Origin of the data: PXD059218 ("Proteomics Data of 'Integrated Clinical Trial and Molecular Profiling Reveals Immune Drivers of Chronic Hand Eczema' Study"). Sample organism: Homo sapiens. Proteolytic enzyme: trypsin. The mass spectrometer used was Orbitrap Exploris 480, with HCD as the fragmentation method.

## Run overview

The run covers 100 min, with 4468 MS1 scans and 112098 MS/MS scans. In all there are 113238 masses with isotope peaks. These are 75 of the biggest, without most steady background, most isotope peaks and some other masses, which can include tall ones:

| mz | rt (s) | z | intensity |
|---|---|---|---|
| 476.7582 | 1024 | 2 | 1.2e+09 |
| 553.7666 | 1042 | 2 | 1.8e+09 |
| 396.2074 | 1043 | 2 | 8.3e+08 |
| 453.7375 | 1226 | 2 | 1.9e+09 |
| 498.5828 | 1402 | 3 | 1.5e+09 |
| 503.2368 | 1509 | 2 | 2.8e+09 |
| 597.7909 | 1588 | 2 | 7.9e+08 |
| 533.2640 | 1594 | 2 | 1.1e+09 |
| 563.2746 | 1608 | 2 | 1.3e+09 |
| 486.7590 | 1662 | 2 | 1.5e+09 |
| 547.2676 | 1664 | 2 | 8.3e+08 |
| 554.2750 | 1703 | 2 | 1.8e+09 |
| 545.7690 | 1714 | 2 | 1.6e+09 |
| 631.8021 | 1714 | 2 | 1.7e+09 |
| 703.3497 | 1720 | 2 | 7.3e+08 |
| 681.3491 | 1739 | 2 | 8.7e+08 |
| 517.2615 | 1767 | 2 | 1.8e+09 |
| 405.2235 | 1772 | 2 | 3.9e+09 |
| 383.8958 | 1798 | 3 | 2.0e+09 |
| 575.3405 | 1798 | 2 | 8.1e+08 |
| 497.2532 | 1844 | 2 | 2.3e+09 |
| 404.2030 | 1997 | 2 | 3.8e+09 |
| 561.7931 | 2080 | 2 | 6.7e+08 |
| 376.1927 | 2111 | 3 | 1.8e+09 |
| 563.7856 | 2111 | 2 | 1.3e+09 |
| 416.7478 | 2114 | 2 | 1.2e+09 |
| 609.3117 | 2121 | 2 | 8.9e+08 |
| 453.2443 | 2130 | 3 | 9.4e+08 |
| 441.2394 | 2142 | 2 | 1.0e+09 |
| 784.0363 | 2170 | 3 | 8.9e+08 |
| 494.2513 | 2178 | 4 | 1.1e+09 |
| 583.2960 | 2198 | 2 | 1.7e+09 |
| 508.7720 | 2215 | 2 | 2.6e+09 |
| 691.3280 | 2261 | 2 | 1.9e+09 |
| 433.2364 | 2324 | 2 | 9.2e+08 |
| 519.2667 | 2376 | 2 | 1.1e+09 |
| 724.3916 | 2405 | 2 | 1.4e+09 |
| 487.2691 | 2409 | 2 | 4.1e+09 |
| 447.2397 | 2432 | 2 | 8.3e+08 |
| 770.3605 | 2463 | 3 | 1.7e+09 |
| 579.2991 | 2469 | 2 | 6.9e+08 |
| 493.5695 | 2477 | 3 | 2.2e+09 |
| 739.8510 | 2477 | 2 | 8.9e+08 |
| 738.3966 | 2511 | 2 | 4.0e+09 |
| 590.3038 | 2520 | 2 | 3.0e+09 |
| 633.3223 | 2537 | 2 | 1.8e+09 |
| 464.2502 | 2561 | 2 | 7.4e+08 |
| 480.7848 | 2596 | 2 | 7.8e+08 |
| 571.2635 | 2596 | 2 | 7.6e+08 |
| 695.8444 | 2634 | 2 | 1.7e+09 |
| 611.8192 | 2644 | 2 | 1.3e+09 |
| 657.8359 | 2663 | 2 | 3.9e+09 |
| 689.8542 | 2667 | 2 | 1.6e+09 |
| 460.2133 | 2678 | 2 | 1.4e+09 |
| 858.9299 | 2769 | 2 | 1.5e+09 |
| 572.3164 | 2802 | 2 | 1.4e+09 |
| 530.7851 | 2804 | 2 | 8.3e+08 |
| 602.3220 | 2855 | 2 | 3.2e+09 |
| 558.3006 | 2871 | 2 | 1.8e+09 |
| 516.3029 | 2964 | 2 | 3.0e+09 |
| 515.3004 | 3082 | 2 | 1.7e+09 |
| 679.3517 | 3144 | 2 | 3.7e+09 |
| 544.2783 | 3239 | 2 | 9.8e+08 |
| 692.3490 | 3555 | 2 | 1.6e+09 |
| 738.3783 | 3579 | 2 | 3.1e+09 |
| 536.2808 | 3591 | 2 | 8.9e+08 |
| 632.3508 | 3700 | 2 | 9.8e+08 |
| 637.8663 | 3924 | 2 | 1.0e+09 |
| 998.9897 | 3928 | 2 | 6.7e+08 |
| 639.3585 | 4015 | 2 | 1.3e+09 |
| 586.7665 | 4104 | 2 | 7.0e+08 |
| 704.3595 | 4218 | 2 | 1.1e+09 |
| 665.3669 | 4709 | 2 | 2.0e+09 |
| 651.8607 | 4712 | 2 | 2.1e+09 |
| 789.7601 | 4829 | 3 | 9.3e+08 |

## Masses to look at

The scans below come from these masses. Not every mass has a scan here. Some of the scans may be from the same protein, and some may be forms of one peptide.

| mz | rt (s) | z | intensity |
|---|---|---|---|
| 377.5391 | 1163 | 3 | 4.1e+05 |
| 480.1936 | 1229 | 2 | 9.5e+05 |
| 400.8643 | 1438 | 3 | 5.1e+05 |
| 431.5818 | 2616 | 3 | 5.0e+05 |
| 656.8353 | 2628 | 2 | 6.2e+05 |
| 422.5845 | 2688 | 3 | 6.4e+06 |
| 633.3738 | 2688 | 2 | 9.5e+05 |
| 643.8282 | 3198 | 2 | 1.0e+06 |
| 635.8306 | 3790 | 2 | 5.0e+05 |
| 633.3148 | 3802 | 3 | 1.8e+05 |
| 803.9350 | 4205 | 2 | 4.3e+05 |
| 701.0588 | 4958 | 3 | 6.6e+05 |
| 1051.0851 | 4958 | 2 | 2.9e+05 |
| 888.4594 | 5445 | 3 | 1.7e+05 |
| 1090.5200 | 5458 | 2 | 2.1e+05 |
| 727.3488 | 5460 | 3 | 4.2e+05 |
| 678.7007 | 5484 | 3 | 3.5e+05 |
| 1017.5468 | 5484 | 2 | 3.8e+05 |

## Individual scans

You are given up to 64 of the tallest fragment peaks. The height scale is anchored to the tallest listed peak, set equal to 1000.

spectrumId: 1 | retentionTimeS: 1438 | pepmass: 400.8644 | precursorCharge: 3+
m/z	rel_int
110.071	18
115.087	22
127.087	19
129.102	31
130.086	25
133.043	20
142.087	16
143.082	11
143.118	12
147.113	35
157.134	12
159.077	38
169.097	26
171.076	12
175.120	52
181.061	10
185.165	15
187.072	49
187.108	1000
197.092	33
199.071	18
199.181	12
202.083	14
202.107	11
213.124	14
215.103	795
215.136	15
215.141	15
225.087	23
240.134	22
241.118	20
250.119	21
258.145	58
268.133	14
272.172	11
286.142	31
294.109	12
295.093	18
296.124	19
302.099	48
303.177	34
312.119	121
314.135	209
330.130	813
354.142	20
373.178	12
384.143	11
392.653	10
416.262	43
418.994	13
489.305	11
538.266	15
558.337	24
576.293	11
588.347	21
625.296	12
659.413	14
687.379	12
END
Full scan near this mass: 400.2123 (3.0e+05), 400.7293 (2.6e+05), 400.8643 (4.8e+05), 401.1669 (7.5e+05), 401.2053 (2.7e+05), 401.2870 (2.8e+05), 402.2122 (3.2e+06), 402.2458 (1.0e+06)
Best match: TDHLASC[+57.0215]LQR
Chance of being right: 0.90
Source protein: Dual oxidase 1 (DUOX1, Q9NRD9)
Assigned peaks: 175.120 = y1, 303.177 = y2, 416.262 = y3, 576.293 = y4, 354.142 = b3, 538.266 = b5, 625.296 = b6, 199.071 = b2-H2O, 110.071 = H immonium, 133.043 = C(cam) immonium

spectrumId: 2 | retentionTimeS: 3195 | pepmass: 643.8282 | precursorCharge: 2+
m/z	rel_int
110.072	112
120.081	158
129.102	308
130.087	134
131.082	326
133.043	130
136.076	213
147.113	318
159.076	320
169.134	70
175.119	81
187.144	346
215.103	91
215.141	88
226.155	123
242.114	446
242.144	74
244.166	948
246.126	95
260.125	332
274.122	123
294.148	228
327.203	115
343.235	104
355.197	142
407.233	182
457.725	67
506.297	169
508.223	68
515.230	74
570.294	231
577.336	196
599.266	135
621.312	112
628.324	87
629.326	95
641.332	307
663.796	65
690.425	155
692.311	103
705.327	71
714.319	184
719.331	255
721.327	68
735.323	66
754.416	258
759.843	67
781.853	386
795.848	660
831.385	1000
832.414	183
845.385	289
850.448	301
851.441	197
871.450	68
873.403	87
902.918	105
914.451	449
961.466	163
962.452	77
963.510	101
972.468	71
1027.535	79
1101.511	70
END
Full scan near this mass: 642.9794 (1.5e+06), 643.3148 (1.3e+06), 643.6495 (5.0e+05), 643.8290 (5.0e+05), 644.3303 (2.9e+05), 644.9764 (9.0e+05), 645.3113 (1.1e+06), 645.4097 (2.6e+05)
Best match: SATLC[+57.0215]IAYLM[+15.9949]K
Chance of being right: 0.99
Source protein: Dual specificity protein phosphatase 14 (DUSP14, O95147)
Assigned peaks: 147.113 = y1, 294.148 = y2, 407.233 = y3, 570.294 = y4, 641.332 = y5, 754.416 = y6, 914.451 = y7, 457.725 = y7 2+, 1027.535 = y8, 159.076 = b2, 260.125 = b3, 129.102 = y1-H2O, 130.087 = y1-NH3, 343.235 = y3-CH4SO, 506.297 = y4-CH4SO, 577.336 = y5-CH4SO, 850.448 = y7-CH4SO, 242.114 = b3-H2O, 355.197 = b4-H2O, 515.230 = b5-H2O, 131.082 = a2, 508.223 = int C[+57.0215]IAY, 133.043 = C(cam) immonium, 136.076 = Y immonium

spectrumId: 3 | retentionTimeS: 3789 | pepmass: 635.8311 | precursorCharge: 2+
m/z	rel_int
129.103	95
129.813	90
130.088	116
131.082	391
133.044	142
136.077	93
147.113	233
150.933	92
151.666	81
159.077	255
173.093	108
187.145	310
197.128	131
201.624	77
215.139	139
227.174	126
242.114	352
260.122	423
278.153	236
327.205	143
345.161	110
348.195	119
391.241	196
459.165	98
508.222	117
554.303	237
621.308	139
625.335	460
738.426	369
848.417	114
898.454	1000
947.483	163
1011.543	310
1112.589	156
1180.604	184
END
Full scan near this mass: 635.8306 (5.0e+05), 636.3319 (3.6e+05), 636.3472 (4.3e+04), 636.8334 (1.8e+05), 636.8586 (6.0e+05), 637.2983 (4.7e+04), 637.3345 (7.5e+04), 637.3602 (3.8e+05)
Compared with scan 2, this peptide measures about 15.99 Da lighter. The peaks in common include that scan's b2, b3 and y1. Moved by the same mass: scan 2's y2 to 278.153, y3 to 391.241, y4 to 554.303, y5 to 625.335, y6 to 738.426.
Best match: SATLC[+57.0215]IAYLMK
Chance of being right: 0.99
Source protein: Dual specificity protein phosphatase 14 (DUSP14, O95147)
Assigned peaks: 147.113 = y1, 278.153 = y2, 391.241 = y3, 554.303 = y4, 625.335 = y5, 738.426 = y6, 898.454 = y7, 1011.543 = y8, 1112.589 = y9, 159.077 = b2, 260.122 = b3, 129.103 = y1-H2O, 130.088 = y1-NH3, 242.114 = b3-H2O, 131.082 = a2, 173.093 = int AT, 187.145 = int TL-CO, 197.128 = int TL-H2O, 215.139 = int TL, 345.161 = int C[+57.0215]IA, 348.195 = int IAY, 508.222 = int C[+57.0215]IAY, 133.044 = C(cam) immonium, 136.077 = Y immonium

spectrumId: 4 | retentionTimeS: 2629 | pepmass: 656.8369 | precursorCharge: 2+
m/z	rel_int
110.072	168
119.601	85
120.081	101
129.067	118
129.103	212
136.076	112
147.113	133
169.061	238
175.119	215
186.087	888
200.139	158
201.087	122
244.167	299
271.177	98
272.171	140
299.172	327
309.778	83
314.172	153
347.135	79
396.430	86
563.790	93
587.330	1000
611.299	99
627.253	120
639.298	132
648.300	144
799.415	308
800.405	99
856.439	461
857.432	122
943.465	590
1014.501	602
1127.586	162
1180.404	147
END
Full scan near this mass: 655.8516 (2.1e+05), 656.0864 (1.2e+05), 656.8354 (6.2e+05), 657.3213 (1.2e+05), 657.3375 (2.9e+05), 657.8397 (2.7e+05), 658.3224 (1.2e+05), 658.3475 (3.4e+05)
Best match: GQLASGPDPAFPR
Chance of being right: 0.99
Source protein: Dual oxidase 1 (DUOX1, Q9NRD9) (or a close relative)
Assigned peaks: 175.119 = y1, 272.171 = y2, 587.330 = y5, 799.415 = y7, 856.439 = y8, 943.465 = y9, 1014.501 = y10, 1127.586 = y11, 186.087 = b2, 299.172 = b3, 169.061 = b2-NH3, 271.177 = a3, 120.081 = F immonium

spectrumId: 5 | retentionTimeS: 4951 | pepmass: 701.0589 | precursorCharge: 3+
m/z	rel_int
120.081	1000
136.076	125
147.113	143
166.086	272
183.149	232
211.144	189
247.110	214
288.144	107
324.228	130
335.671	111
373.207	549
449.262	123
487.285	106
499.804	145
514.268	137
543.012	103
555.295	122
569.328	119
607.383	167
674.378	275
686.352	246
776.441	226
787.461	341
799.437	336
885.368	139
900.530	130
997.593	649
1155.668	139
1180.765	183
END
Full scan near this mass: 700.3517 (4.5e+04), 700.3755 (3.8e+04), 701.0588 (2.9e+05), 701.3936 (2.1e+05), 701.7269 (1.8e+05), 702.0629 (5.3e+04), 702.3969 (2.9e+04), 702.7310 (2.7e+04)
Best match: VM[+15.9949]TIAPGLFGTPLLTSLPEK
Chance of being right: 0.99
Source protein: 3-hydroxyacyl-CoA dehydrogenase type-2 (HSD17B10, Q99714)
Assigned peaks: 147.113 = y1, 373.207 = y3, 674.378 = y6, 787.461 = y7, 900.530 = y8, 997.593 = y9, 1155.668 = y11, 247.110 = b2, 686.352 = b7, 799.437 = b8, 569.328 = y11-H2O 2+, 776.441 = y15-H2O 2+, 514.268 = b5-H2O, 183.149 = int PL-CO, 211.144 = int PL, 324.228 = int PLL, 120.081 = F immonium

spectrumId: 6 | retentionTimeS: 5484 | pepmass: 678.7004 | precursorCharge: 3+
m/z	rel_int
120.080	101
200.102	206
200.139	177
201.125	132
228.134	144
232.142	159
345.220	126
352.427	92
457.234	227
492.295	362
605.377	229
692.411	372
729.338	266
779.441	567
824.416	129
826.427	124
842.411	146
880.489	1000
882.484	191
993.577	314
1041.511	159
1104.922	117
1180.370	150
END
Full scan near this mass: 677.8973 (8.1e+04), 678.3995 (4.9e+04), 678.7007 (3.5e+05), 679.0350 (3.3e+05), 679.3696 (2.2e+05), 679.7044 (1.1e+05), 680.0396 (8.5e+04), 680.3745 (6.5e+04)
Best match: ISEGDIGGIAQITSSLFLGR
Chance of being right: 0.99
Source protein: Dual specificity protein phosphatase 14 (DUSP14, O95147)
Assigned peaks: 232.142 = y2, 345.220 = y3, 492.295 = y4, 605.377 = y5, 692.411 = y6, 779.441 = y7, 880.489 = y8, 993.577 = y9, 201.125 = b2, 729.338 = b8, 842.411 = b9, 1041.511 = b11, 824.416 = b9-H2O, 200.102 = int AQ, 228.134 = int IGG, 120.080 = F immonium

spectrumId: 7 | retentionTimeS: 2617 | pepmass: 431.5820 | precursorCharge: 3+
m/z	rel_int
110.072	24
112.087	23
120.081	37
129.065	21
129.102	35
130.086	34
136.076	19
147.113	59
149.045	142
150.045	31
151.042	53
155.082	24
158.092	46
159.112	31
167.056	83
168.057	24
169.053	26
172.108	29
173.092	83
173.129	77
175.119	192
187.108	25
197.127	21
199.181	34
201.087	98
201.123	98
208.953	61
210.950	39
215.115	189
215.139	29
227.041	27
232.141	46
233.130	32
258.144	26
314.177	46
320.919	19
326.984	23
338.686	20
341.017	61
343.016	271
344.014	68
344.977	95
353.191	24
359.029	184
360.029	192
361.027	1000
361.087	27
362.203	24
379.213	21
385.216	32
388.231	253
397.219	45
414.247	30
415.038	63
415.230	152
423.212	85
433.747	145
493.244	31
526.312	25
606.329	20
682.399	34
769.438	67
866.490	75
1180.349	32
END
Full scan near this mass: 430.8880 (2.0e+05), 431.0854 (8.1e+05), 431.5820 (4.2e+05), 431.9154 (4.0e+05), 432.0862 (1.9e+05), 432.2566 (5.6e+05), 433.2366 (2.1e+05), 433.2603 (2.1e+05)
Best match: AELLPSGVTHLR
Chance of being right: 0.99
Source protein: Dual oxidase 1 (DUOX1, Q9NRD9)
Assigned peaks: 175.119 = y1, 526.312 = y4, 682.399 = y6, 769.438 = y7, 385.216 = y7 2+, 866.490 = y8, 433.747 = y8 2+, 201.087 = b2, 314.177 = b3, 158.092 = y1-NH3, 173.092 = a2, 110.072 = H immonium, 112.087 = R-NH3 immonium

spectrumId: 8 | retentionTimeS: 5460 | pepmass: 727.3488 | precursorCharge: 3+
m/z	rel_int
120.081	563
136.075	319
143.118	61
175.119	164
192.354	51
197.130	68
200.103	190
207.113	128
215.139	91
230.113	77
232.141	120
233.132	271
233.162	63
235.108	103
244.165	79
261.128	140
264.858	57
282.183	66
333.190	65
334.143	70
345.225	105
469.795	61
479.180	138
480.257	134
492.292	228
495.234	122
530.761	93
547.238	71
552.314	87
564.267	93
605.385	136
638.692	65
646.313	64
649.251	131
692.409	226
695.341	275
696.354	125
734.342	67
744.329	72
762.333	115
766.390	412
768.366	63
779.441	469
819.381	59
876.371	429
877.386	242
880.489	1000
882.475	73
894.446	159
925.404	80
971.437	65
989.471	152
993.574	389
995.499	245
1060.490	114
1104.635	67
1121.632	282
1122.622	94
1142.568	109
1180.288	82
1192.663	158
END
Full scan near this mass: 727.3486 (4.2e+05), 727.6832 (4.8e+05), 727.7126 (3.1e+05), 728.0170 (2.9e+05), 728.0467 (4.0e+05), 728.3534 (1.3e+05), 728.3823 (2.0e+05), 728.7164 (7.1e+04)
Best match: YAEDIFGELFTQANTFASR
Chance of being right: 0.99
Source protein: Actin-binding protein WASF2 (WASF2, Q9Y6W5)
Assigned peaks: 175.119 = y1, 333.190 = y3, 480.257 = y4, 695.341 = y6, 766.390 = y7, 894.446 = y8, 995.499 = y9, 1142.568 = y10, 235.108 = b2, 479.180 = b4, 925.404 = b8, 207.113 = a2, 334.143 = int FGE, 120.081 = F immonium, 136.075 = Y immonium
Probable co-eluting peptide: M[+15.9949]ISEGDIGGIAQITSSLFLGR, charge 3, m/z 727.71; its peaks: 232.141 = y2, 261.128 = b2, 345.225 = y3, 492.292 = y4, 649.251 = b6, 692.409 = y6, 762.333 = b7, 779.441 = y7, 880.489 = y8, 989.471 = b10, 993.574 = y9, 1121.632 = y10

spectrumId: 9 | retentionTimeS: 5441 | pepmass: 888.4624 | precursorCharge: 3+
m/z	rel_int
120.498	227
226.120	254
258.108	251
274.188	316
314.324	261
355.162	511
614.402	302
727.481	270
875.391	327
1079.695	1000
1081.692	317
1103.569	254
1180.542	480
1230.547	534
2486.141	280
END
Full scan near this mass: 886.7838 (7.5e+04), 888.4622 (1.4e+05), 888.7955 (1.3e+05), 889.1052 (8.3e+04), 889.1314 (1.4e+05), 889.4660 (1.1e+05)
Best match: LAGTGLC[+57.0215]SDPEEPQEPAAIIVNLLR
Chance of being right: 0.60
Next best: another sequence or form (0.40)
Source protein: NLR family member X1 (NLRX1, Q86UT6), if the peptide is right
Assigned peaks: 614.402 = y5, 727.481 = y6, 1079.695 = y10, 875.391 = b9, 1230.547 = b12, 226.120 = int PQ, 258.108 = int QE, 355.162 = int EPQ

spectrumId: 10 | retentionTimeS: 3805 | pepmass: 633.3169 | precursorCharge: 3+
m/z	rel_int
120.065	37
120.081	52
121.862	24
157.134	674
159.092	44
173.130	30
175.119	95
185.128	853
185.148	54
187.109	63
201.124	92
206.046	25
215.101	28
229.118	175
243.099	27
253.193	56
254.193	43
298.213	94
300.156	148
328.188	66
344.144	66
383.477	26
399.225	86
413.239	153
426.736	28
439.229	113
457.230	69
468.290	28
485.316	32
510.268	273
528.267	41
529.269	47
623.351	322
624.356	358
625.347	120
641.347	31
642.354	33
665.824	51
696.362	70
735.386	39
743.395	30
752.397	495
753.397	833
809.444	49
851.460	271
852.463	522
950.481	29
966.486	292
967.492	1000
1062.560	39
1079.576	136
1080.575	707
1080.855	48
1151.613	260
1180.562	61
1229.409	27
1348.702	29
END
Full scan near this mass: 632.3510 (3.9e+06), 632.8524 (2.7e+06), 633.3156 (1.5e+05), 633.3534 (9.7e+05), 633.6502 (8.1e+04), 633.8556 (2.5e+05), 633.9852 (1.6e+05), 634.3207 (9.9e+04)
Best match: unknown
A peptide near this m/z would explain some peaks: LALDVEIATYR, charge 2, m/z 632.35; its peaks: 175.119 = y1, 185.128 = b2, 298.213 = b3, 413.239 = b4, 439.229 = y3, 510.268 = y4, 623.351 = y5, 641.347 = b6, 752.397 = y6, 851.460 = y7, 966.486 = y8, 1079.576 = y9

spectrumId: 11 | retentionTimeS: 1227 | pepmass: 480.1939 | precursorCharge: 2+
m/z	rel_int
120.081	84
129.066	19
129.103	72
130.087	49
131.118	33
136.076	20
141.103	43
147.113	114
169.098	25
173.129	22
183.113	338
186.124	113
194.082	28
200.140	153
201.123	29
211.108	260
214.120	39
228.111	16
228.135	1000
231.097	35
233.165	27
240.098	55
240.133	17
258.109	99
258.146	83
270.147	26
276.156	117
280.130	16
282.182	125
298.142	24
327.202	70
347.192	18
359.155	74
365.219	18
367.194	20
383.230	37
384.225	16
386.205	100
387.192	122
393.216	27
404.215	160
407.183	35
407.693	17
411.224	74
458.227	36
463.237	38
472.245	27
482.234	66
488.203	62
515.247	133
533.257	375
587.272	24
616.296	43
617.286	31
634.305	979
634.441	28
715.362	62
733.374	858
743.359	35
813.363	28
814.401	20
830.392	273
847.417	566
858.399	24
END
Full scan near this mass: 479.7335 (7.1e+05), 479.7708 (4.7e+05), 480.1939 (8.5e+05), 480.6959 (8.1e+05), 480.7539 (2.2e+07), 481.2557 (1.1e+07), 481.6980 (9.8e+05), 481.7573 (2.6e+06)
Best match: unidentified
A peptide near this m/z would explain some peaks: LNVTEQEK, charge 2, m/z 480.75; its peaks: 147.113 = y1, 228.135 = b2, 276.156 = y2, 327.202 = b3, 404.215 = y3, 533.257 = y4, 634.305 = y5, 733.374 = y6, 847.417 = y7

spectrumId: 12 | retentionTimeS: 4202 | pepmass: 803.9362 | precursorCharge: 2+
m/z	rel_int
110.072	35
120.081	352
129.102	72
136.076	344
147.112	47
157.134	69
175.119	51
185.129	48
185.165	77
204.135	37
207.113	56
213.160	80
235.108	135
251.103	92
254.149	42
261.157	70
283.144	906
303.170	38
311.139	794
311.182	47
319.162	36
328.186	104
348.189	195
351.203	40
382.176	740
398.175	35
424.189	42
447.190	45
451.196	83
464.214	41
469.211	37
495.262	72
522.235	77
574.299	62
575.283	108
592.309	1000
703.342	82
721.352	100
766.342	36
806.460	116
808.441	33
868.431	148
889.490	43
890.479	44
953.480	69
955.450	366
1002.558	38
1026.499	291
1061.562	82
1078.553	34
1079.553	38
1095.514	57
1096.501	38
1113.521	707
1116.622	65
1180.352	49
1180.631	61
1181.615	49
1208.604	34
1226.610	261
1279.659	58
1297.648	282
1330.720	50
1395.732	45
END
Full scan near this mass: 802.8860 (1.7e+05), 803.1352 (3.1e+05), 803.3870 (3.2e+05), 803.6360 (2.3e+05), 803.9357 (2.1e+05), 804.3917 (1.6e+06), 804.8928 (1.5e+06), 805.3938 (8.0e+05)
Best match: VLDVNLM[+15.9949]GTFNVIR
Chance of being right: 0.90
Source protein: 3-hydroxyacyl-CoA dehydrogenase type-2 (HSD17B10, Q99714)
Assigned peaks: 175.119 = y1, 806.460 = y7, 953.480 = y8, 1180.631 = y10, 1279.659 = y11, 213.160 = b2, 328.186 = b3, 889.490 = y8-CH4SO, 185.165 = a2, 120.081 = F immonium

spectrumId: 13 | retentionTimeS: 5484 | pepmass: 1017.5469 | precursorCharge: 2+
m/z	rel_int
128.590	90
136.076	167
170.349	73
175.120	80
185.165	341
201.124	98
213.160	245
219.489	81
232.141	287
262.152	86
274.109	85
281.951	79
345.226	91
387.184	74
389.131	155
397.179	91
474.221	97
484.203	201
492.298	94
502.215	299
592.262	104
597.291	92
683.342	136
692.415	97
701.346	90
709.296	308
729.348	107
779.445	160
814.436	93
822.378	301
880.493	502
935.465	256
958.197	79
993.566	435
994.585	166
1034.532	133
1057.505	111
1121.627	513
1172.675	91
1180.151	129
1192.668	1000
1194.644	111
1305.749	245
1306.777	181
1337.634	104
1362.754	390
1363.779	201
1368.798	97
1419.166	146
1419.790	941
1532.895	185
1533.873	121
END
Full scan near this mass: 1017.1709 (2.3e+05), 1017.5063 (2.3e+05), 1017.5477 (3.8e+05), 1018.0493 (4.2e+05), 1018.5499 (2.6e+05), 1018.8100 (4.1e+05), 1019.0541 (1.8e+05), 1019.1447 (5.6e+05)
Same neutral mass as scan 6, in a different charge state and at about the same time. Shared peaks include that scan's b8, y2, y3, y4, y6, y7, y8 and y9.
Best match: ISEGDIGGIAQITSSLFLGR
Chance of being right: 0.99
Source protein: Dual specificity protein phosphatase 14 (DUSP14, O95147)
Assigned peaks: 175.120 = y1, 232.141 = y2, 345.226 = y3, 492.298 = y4, 692.415 = y6, 779.445 = y7, 880.493 = y8, 993.566 = y9, 1121.627 = y10, 1192.668 = y11, 1305.749 = y12, 1362.754 = y13, 1419.790 = y14, 1532.895 = y15, 201.124 = b2, 387.184 = b4, 502.215 = b5, 729.348 = b8, 484.203 = b5-H2O, 597.291 = b6-H2O, 474.221 = a5, 701.346 = a8, 389.131 = int SEGD

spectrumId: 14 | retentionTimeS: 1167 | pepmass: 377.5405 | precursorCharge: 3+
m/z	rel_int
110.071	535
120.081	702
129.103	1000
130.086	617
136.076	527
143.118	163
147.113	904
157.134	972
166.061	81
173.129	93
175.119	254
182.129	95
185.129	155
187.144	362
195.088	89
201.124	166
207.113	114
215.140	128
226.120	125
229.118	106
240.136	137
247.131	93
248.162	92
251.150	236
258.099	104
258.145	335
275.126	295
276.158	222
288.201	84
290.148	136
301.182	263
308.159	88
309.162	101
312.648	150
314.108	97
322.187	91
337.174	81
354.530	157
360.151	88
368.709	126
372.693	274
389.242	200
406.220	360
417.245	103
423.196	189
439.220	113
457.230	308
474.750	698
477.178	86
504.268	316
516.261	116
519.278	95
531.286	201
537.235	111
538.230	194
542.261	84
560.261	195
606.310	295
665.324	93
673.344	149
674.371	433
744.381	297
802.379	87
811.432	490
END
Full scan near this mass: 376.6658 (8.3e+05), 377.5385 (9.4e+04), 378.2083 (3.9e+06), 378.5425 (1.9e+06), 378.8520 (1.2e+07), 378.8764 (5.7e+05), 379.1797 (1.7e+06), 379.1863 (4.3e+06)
Best match: EVIDRELEK
Chance of being right: 0.98
Source protein: Procollagen galactosyltransferase 2 (COLGALT2, Q8IYK4)
Assigned peaks: 147.113 = y1, 276.158 = y2, 389.242 = y3, 229.118 = b2, 457.230 = b4, 129.103 = y1-H2O, 130.086 = y1-NH3, 258.145 = y2-H2O, 439.220 = b4-H2O, 201.124 = a2
Probable co-eluting peptide: ALHHGIDLEK, charge 3, m/z 378.21; its peaks: 185.129 = b2, 322.187 = b3, 504.268 = y4, 674.371 = y6, 744.381 = b7, 811.432 = y7

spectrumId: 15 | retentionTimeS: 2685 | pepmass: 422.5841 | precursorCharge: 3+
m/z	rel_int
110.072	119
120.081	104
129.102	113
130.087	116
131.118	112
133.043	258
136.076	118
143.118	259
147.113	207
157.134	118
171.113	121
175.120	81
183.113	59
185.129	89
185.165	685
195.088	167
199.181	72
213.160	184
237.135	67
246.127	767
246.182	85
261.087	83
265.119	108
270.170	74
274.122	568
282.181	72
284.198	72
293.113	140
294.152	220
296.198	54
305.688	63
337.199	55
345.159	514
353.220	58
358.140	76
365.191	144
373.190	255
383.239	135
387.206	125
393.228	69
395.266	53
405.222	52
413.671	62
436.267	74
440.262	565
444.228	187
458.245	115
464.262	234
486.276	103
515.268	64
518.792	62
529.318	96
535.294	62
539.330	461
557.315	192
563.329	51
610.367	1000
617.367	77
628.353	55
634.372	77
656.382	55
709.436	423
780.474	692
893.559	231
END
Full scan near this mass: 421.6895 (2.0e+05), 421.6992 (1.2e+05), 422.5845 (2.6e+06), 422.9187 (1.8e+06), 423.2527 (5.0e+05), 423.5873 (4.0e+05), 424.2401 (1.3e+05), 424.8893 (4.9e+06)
Best match: VLC[+57.0215]LAVAVGHVK
Chance of being right: 0.99
Source protein: Large ribosomal subunit protein uL1 (RPL10A, P62906)
Assigned peaks: 147.113 = y1, 246.182 = y2, 383.239 = y3, 440.262 = y4, 539.330 = y5, 270.170 = y5 2+, 610.367 = y6, 305.688 = y6 2+, 709.436 = y7, 780.474 = y8, 893.559 = y9, 213.160 = b2, 373.190 = b3, 486.276 = b4, 557.315 = b5, 656.382 = b6, 129.102 = y1-H2O, 130.087 = y1-NH3, 185.165 = a2, 529.318 = a5, 143.118 = int AV-CO, 157.134 = int LA-CO, 171.113 = int AV, 185.129 = int LA, 195.088 = int GH, 237.135 = int HV, 246.127 = int LC[+57.0215]-CO, 274.122 = int LC[+57.0215], 284.198 = int LAV, 345.159 = int C[+57.0215]LA, 365.191 = int AVGH, 387.206 = int LC[+57.0215]L, 393.228 = int VGHV, 444.228 = int C[+57.0215]LAV, 458.245 = int LC[+57.0215]LA, 110.072 = H immonium, 133.043 = C(cam) immonium

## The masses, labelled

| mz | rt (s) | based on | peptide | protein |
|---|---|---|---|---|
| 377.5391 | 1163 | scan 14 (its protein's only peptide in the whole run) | EVIDRELEK | COLGALT2 (rests on one peptide) |
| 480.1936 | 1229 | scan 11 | unknown | - |
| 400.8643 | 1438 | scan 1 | TDHLASC[+57.0215]LQR | DUOX1 |
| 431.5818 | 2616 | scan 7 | AELLPSGVTHLR | DUOX1 |
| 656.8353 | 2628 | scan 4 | GQLASGPDPAFPR | DUOX1 (or a close relative) |
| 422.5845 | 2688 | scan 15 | VLC[+57.0215]LAVAVGHVK | RPL10A |
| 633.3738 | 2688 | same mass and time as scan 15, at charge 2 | VLC[+57.0215]LAVAVGHVK | RPL10A |
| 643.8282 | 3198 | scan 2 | SATLC[+57.0215]IAYLM[+15.9949]K | DUSP14 |
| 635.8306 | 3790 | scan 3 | SATLC[+57.0215]IAYLMK | DUSP14 |
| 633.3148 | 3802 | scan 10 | unknown | - |
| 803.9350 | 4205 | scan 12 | VLDVNLM[+15.9949]GTFNVIR | HSD17B10 |
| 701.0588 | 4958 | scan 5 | VM[+15.9949]TIAPGLFGTPLLTSLPEK | HSD17B10 |
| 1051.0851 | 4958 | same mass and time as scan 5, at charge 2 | VM[+15.9949]TIAPGLFGTPLLTSLPEK | HSD17B10 |
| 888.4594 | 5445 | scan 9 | LAGTGLC[+57.0215]SDPEEPQEPAAIIVNLLR (uncertain) | NLRX1, if the peptide is right |
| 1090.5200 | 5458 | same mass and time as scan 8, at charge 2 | YAEDIFGELFTQANTFASR | WASF2 |
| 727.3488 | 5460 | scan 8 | YAEDIFGELFTQANTFASR | WASF2 |
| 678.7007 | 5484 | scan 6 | ISEGDIGGIAQITSSLFLGR | DUSP14 |
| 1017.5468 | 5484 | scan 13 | ISEGDIGGIAQITSSLFLGR | DUSP14 |

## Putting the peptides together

- Scans 1, 4 and 7: 3 peptides of Dual oxidase 1 (DUOX1, Q9NRD9). These scans cover residues 195-207, 417-426 and 1280-1291 of its 1551 residues. 1 of the peptides could also come from a close relative.
- Scans 2, 3, 6 and 13: 2 peptides of Dual specificity protein phosphatase 14 (DUSP14, O95147). These scans cover residues 19-38 and 118-128 of its 198 residues.
- Scans 5 and 12: 2 peptides of 3-hydroxyacyl-CoA dehydrogenase type-2 (HSD17B10, Q99714). These scans cover residues 117-130 and 193-212 of its 261 residues.